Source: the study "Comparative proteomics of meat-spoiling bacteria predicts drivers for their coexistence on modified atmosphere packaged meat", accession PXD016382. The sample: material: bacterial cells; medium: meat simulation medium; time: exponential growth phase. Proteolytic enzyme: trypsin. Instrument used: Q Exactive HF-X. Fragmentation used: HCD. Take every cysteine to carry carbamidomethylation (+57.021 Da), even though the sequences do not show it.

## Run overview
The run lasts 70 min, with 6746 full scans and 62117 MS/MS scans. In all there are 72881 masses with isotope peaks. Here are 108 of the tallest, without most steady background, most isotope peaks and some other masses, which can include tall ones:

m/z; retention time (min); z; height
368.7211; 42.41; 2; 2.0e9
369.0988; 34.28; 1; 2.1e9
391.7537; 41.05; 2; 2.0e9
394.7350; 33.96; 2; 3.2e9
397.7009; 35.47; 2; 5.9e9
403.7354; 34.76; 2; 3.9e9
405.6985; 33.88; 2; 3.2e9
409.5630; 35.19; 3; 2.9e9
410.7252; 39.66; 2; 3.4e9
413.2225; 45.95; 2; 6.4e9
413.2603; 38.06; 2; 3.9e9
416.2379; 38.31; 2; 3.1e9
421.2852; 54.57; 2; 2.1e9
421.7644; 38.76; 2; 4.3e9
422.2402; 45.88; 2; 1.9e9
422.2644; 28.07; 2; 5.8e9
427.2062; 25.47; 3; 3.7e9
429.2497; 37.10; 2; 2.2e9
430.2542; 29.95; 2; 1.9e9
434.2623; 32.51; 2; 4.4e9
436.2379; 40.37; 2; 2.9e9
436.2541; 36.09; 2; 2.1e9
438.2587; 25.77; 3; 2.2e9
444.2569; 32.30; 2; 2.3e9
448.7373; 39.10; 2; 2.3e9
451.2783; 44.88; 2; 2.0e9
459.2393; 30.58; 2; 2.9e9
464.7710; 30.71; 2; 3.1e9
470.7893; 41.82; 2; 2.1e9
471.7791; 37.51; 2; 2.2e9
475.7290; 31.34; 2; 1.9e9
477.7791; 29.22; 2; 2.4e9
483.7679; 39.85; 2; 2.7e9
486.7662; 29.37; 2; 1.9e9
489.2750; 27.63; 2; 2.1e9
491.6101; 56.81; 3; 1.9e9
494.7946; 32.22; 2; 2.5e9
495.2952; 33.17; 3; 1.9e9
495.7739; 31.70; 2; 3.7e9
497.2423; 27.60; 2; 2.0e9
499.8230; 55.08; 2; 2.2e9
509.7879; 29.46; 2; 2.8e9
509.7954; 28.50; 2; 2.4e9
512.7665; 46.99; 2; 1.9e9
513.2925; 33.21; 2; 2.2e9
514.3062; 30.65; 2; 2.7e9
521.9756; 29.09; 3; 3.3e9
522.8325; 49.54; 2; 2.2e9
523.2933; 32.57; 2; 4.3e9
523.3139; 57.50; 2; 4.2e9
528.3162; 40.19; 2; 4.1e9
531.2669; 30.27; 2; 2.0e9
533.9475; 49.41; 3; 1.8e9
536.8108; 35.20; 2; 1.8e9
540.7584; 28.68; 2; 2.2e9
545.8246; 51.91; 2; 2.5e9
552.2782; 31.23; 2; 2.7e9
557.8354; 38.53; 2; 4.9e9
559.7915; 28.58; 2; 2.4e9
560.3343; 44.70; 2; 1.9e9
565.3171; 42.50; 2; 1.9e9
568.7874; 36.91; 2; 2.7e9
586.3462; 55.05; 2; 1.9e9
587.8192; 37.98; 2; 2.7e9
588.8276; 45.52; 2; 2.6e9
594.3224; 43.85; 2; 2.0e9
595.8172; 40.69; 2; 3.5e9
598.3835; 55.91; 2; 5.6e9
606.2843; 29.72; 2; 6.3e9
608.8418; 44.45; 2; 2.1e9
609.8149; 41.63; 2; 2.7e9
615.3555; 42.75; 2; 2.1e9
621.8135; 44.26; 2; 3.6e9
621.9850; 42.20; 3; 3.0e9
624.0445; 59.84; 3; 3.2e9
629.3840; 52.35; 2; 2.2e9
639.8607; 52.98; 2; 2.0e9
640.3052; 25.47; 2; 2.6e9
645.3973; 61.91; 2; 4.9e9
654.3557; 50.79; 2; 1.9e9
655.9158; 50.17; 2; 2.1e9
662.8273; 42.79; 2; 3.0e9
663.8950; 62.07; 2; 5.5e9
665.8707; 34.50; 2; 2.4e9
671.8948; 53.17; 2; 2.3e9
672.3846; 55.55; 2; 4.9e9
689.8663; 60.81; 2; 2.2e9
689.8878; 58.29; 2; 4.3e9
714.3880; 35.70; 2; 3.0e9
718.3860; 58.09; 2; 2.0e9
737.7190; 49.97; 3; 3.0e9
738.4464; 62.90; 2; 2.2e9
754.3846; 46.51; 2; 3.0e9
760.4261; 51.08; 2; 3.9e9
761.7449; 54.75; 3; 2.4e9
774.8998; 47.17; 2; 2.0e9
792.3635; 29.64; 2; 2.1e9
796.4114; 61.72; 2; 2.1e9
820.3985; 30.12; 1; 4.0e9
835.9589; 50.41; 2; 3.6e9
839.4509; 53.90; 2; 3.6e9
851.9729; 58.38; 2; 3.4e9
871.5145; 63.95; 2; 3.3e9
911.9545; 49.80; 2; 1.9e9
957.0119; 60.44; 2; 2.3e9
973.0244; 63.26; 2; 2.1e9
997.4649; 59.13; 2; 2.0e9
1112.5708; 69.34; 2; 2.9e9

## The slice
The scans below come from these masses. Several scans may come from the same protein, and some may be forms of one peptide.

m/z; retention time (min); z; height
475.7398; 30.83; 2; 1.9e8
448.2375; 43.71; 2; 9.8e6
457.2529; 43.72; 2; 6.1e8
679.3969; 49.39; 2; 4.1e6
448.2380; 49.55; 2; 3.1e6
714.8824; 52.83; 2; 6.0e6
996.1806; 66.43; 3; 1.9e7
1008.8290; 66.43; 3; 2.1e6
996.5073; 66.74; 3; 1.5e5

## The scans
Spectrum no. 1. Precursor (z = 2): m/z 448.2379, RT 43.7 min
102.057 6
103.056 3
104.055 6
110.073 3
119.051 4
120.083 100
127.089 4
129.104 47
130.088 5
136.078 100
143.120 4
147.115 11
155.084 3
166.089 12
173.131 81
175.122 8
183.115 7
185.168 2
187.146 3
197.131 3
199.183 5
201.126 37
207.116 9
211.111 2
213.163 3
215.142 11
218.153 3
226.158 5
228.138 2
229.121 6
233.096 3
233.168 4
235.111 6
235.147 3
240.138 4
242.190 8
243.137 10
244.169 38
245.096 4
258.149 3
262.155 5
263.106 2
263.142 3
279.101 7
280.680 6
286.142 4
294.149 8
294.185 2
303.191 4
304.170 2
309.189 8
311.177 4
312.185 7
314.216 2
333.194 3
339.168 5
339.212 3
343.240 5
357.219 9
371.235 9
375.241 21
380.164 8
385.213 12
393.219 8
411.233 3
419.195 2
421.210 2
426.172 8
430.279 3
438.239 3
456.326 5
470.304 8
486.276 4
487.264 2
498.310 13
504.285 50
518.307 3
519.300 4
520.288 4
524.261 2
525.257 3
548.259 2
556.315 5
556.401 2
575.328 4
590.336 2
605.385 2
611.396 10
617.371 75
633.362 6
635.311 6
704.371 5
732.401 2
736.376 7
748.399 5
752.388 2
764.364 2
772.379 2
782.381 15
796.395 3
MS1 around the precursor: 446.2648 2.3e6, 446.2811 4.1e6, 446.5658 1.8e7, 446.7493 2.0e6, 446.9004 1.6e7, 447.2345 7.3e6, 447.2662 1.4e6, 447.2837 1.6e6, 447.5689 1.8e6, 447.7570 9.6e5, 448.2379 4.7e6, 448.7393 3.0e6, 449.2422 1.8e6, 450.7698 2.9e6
What each peak is: 102.057 is imm E | 120.083 is imm F | 136.078 is imm Y | 166.089 is y1 | 242.190 is b2 | 245.096 is y2-H2O | 263.106 is y2 | 343.240 is a3 | 357.219 is internal-KEV | 371.235 is b3 | 426.172 is y3 | 470.304 is b4 | 782.381 is y6
Candidate sequences:
1. IKEVYN(-nh3)F (75%)
2. anything else (25%)
Source protein: Alpha-ketoacid dehydrogenase subunit beta (CKN69_11245, A0A2R8A1G3), if the peptide is right

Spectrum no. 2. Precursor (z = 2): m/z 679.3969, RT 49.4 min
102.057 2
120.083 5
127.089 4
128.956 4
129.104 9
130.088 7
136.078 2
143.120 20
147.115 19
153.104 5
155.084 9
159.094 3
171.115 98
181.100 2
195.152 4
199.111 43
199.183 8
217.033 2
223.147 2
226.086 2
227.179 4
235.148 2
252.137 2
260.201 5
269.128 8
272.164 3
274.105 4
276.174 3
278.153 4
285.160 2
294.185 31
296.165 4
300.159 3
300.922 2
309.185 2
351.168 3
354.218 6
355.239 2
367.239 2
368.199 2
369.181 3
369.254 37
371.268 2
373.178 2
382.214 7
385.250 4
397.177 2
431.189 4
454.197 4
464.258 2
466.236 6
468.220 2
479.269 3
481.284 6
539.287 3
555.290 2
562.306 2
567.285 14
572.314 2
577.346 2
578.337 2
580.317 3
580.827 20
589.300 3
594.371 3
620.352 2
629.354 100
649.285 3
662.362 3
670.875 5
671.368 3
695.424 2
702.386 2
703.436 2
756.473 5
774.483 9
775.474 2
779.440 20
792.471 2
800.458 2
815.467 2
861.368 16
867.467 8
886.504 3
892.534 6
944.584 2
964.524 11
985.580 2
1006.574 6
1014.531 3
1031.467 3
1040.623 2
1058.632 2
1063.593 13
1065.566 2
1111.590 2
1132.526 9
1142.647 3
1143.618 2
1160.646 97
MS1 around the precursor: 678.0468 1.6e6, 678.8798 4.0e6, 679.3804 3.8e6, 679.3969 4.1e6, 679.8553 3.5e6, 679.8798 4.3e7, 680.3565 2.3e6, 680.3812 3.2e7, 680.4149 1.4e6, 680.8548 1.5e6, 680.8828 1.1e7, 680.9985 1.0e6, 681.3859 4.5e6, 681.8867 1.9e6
What each peak is: no assignments
Candidate sequences: no peptide assigned

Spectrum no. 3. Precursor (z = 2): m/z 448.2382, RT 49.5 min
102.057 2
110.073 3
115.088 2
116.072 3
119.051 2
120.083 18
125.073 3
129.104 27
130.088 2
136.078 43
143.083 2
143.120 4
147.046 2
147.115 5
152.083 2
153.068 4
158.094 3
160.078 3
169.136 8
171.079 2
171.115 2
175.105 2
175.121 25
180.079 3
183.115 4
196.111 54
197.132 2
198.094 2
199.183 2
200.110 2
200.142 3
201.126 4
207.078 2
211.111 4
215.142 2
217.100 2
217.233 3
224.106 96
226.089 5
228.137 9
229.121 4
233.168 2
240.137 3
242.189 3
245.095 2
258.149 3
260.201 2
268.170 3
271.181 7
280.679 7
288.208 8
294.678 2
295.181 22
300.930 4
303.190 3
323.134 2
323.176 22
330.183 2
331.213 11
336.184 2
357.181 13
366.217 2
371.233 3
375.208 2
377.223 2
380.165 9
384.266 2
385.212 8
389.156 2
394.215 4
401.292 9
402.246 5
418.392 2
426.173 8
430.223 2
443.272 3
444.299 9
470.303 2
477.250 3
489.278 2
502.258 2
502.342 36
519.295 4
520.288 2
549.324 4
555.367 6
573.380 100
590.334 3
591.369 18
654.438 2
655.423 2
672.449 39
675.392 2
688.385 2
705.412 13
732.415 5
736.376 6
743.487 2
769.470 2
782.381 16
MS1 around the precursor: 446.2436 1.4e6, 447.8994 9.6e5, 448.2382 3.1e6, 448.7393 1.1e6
What each peak is: no assignments
Candidate sequences: unassigned

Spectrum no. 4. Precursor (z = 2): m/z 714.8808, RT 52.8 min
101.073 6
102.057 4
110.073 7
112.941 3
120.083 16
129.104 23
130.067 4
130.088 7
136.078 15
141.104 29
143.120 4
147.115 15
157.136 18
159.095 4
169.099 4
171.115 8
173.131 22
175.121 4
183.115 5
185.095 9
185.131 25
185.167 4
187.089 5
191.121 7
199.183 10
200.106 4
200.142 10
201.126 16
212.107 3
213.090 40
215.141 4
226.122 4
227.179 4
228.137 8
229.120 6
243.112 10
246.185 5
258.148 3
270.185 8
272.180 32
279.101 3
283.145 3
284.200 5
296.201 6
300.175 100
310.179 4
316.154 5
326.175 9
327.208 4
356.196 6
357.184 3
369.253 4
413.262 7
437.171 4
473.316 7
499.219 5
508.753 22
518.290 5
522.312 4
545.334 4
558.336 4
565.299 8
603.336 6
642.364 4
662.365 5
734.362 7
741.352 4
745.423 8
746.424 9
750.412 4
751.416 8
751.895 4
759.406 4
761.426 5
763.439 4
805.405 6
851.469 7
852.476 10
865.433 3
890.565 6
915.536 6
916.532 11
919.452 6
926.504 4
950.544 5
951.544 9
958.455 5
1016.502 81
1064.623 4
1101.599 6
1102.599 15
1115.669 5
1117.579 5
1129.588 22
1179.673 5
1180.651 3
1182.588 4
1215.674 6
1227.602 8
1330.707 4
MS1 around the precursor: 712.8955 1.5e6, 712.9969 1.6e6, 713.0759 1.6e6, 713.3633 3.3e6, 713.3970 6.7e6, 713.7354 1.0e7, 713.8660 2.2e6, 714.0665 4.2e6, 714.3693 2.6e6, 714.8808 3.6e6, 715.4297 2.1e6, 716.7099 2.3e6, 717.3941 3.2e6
What each peak is: 102.057 is imm E | 129.104 is y1-H2O | 130.088 is y1-NH3 | 147.115 is y1 | 159.095 is imm W | 258.148 is y2-H2O | 272.180 is a2 | 283.145 is internal-PNA | 300.175 is b2 | 413.262 is b3 | 499.219 is internal-PNATD | 508.753 is y9++ | 518.290 is y4 | 565.299 is y10++ | 734.362 is y6 | 805.405 is y7 | 919.452 is y8 | 1016.502 is y9 | 1129.588 is y10
Candidate sequences:
1. IWLPNATDIEEK (99%)
Source protein: Alpha-ketoacid dehydrogenase subunit beta (CKN69_11245, A0A2R8A1G3)

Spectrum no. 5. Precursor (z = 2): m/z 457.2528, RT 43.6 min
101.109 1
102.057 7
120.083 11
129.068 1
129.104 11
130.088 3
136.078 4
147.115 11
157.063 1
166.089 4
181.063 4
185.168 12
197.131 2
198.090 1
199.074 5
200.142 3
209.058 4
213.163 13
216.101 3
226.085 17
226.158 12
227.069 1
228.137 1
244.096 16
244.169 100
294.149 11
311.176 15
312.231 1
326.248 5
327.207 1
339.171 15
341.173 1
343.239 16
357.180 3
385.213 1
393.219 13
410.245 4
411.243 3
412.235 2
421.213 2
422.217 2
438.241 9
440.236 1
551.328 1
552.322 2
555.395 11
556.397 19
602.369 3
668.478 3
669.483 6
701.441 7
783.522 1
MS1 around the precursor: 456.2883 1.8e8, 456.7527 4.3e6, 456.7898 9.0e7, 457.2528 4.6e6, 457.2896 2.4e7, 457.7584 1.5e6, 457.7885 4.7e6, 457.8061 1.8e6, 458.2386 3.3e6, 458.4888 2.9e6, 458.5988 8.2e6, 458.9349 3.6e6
What each peak is: no assignments
Candidate sequences: no confident match

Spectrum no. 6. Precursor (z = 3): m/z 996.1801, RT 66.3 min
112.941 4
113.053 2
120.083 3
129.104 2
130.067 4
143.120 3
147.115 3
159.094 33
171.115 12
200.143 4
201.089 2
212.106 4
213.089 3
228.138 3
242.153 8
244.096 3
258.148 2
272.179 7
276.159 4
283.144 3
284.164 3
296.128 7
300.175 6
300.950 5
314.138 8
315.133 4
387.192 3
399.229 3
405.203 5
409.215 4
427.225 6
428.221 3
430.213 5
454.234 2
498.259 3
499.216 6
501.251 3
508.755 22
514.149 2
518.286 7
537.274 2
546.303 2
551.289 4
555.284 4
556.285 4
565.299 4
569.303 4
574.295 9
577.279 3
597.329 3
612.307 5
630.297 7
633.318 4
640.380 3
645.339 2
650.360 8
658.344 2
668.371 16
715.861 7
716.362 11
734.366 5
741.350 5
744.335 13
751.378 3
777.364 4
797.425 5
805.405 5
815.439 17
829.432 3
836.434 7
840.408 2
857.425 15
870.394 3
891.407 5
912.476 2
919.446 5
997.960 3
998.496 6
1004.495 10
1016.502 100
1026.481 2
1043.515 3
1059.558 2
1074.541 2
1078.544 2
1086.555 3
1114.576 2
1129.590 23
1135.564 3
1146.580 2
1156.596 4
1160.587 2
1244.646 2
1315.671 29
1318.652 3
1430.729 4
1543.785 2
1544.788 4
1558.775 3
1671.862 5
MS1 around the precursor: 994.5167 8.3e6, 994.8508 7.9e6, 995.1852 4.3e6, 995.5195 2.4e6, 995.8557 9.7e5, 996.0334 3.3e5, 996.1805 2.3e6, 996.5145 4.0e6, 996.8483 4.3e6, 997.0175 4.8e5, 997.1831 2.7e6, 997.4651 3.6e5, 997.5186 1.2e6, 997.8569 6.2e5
Compared with scan 4, this peptide measures about 1557.77 Da heavier. Recurring here: scan 4's y4, y6, y7, y8, y9, y9++, y10 and y10++.
What each peak is: 120.083 is imm F | 129.104 is y1-H2O | 130.067 is y2-NH3++ | 143.120 is a2 | 147.115 is y1 | 159.094 is imm W | 171.115 is b2 | 200.143 is internal-NI-CO | 201.089 is internal-AE | 212.106 is internal-PN | 213.089 is internal-PD | 228.138 is internal-NI | 242.153 is b3 | 244.096 is internal-EN | 258.148 is y2-H2O | 272.179 is internal-IW-CO | 276.159 is y2 | 283.144 is internal-PNA | 296.128 is internal-PDT-H2O | 300.175 is internal-IW | 314.138 is internal-PDT | 315.133 is internal-AEN | 387.192 is y3-H2O | 405.203 is y3 | 427.225 is internal-PDTI | 428.221 is internal-AENI | 430.213 is internal-PFGQ | 454.234 is b5 | 501.251 is internal-PFGQA | 508.755 is y9++ | 518.286 is y4 | 537.274 is b6-H2O | 555.284 is b6 | 565.299 is y10++ | 574.295 is internal-PDTIF | 612.307 is internal-PNATDI | 630.297 is internal-PFGQAE | 633.318 is y5 | 650.360 is b7-H2O | 658.344 is y11++ | 668.371 is b7 | 716.362 is y6-H2O | 734.366 is y6 | 797.425 is b8-H2O | 805.405 is y7 | 815.439 is b8 | 836.434 is y14++ | 919.446 is y8 | 998.496 is y9-H2O | 1016.502 is y9 | 1059.558 is b10 | 1086.555 is y19++ | 1129.590 is y10 | 1244.646 is b12 | 1315.671 is b13 | 1558.775 is b15 | 1671.862 is b16
Candidate sequences:
1. VAAPDTIFPFGQAENIWLPNATDIEEK (99%)
Source protein: Alpha-ketoacid dehydrogenase subunit beta (CKN69_11245, A0A2R8A1G3)

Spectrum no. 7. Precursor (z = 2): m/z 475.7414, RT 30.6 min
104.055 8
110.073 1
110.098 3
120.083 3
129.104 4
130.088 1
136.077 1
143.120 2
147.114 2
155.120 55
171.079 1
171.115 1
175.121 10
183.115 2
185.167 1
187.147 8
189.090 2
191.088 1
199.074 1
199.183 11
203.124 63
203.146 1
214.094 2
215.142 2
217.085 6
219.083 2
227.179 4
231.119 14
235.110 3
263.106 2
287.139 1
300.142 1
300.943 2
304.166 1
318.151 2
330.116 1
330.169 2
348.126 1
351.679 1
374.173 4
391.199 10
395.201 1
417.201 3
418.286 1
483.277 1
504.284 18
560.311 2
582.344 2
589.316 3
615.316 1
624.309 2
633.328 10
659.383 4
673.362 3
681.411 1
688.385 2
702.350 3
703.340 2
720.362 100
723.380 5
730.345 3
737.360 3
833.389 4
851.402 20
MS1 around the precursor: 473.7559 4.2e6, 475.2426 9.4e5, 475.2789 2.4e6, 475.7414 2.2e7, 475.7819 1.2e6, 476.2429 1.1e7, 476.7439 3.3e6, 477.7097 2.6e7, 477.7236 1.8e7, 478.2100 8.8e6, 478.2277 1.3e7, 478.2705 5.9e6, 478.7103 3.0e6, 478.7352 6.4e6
What each peak is: 104.055 is imm M | 175.121 is y1 | 189.090 is internal-SE-CO | 191.088 is internal-MS-CO | 199.074 is internal-SE-H2O | 203.124 is a2 | 217.085 is internal-SE | 219.083 is internal-MS | 231.119 is b2 | 287.139 is y2-NH3 | 300.142 is b3-H2O | 304.166 is y2 | 318.151 is b3 | 330.116 is internal-MSE-H2O | 330.169 is internal-SEI | 348.126 is internal-MSE | 351.679 is y6-H2O++ | 374.173 is y3-NH3 | 391.199 is y3 | 417.201 is y7-H2O++ | 504.284 is y4 | 615.316 is y5-H2O | 633.328 is y5 | 702.350 is y6-H2O | 703.340 is y6-NH3 | 720.362 is y6 | 833.389 is y7-H2O | 851.402 is y7
Candidate sequences:
1. VMSEISER (99%)
Source protein: Alpha-ketoacid dehydrogenase subunit beta (CKN69_11245, A0A2R8A1G3)

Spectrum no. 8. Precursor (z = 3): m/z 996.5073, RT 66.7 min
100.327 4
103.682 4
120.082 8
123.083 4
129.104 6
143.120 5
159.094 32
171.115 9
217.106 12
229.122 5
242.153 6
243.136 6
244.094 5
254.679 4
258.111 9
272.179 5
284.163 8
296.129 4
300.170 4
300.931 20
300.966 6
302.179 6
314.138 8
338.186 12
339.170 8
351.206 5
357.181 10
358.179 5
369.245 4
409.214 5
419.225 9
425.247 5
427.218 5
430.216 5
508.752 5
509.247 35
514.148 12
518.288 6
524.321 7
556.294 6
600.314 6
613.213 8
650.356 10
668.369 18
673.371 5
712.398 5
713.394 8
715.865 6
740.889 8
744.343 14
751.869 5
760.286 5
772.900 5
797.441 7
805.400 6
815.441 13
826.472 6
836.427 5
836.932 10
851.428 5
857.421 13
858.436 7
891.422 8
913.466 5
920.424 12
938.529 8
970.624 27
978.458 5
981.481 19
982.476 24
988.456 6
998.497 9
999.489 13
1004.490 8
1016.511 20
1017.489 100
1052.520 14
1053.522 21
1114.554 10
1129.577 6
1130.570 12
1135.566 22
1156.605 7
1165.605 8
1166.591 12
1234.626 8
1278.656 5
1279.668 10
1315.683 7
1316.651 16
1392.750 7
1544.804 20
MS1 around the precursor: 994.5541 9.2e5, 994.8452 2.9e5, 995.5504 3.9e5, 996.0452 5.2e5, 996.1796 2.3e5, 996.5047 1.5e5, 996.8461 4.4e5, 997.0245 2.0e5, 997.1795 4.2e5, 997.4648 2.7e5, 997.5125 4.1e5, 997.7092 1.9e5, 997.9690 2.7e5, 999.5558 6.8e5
Compared with scan 6, the neutral mass is about 0.98 Da heavier. Recurring here: scan 6's b2, b3, b7, b8, b13, y4 and y7. Shifted by that mass, divided by the ion's charge: scan 6's y8 to 920.424, y9 to 1017.489, y9++ to 509.247, y10 to 1130.570.
What each peak is: 120.082 is imm F | 129.104 is y1-H2O | 143.120 is a2 | 159.094 is imm W | 171.115 is b2 | 242.153 is b3 | 296.129 is internal-PDT-H2O | 314.138 is internal-PDT | 339.170 is internal-ENI-H2O | 357.181 is internal-ENI | 430.216 is internal-PFGQ | 509.247 is y9++ | 518.288 is y4 | 650.356 is b7-H2O | 668.369 is b7 | 805.400 is y7 | 815.441 is b8 | 920.424 is y8 | 1017.489 is y9 | 1130.570 is y10 | 1315.683 is b13 | 1316.651 is y11
Candidate sequences:
1. VAAPDTIFPFGQAENIWLPN(deam)ATDIEEK (90%)
Source protein: Alpha-ketoacid dehydrogenase subunit beta (CKN69_11245, A0A2R8A1G3)

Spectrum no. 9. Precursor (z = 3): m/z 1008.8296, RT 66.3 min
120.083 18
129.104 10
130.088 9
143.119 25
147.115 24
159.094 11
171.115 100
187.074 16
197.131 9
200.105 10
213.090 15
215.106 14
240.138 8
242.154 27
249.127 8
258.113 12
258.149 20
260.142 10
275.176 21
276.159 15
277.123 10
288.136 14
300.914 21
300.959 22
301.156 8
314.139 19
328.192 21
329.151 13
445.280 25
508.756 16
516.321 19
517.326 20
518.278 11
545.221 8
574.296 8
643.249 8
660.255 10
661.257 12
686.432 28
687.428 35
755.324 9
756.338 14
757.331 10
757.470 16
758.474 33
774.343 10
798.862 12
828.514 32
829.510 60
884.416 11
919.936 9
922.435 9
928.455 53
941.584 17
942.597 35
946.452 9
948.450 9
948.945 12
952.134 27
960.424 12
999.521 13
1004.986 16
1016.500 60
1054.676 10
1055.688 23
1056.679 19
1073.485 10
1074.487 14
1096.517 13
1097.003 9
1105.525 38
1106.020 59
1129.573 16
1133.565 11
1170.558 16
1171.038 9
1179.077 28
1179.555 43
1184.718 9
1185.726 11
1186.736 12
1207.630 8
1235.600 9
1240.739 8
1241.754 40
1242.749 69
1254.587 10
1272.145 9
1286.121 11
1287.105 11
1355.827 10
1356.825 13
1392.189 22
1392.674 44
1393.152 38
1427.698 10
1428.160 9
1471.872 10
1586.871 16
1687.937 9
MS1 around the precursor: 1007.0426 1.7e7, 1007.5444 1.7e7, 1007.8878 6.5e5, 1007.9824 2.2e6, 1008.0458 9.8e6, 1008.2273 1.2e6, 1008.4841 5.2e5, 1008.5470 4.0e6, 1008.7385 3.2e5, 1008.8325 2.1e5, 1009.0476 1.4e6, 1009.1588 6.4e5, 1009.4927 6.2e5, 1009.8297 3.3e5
What each peak is: 120.083 is imm F | 129.104 is y1-H2O | 130.088 is y1-NH3 | 143.119 is a2 | 147.115 is y1 | 159.094 is imm W | 171.115 is b2 | 240.138 is internal-AAP | 242.154 is b3 | 258.149 is y2-H2O | 276.159 is y2 | 314.139 is internal-PDT | 508.756 is y9++ | 574.296 is internal-PDTIF | 1016.500 is y9 | 1096.517 is y19-H2O++ | 1097.003 is y19-NH3++ | 1105.525 is y19++ | 1106.020 is y19++ iso1 | 1235.600 is y21++ | 1286.121 is y22++ | 1427.698 is y25++
Candidate sequences:
1. VAAPDTIFPFGQAENIWLPNATDIEEK and a calcium ion in place of two protons (+37.947 Da), position not fixed by the fragments (40%)
2. anything else (60%)
Source protein: Alpha-ketoacid dehydrogenase subunit beta (CKN69_11245, A0A2R8A1G3), if the peptide is right

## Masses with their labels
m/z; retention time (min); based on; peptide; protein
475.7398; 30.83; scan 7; VMSEISER; Alpha-ketoacid dehydrogenase subunit beta (A0A2R8A1G3)
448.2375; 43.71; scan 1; IKEVYN(-nh3)F (uncertain); Alpha-ketoacid dehydrogenase subunit beta (A0A2R8A1G3), if the peptide is right
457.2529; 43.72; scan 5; unknown; -
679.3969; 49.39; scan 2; unknown; -
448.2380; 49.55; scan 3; unknown; -
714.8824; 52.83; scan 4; IWLPNATDIEEK; Alpha-ketoacid dehydrogenase subunit beta (A0A2R8A1G3)
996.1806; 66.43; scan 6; VAAPDTIFPFGQAENIWLPNATDIEEK; Alpha-ketoacid dehydrogenase subunit beta (A0A2R8A1G3)
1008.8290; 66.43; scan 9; VAAPDTIFPFGQAENIWLPNATDIEEK, carrying a calcium ion in place of two protons (+37.947 Da) at an undetermined site (only a guess); Alpha-ketoacid dehydrogenase subunit beta (A0A2R8A1G3), if the peptide is right
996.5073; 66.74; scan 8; VAAPDTIFPFGQAENIWLPN(deam)ATDIEEK; Alpha-ketoacid dehydrogenase subunit beta (A0A2R8A1G3)

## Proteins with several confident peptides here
- Scans 4, 6, 7 and 8: 3 peptides of Alpha-ketoacid dehydrogenase subunit beta (CKN69_11245, A0A2R8A1G3). These scans cover residues 273-280 and 292-318 of its 325 residues. Scans 1 and 9 may belong here too.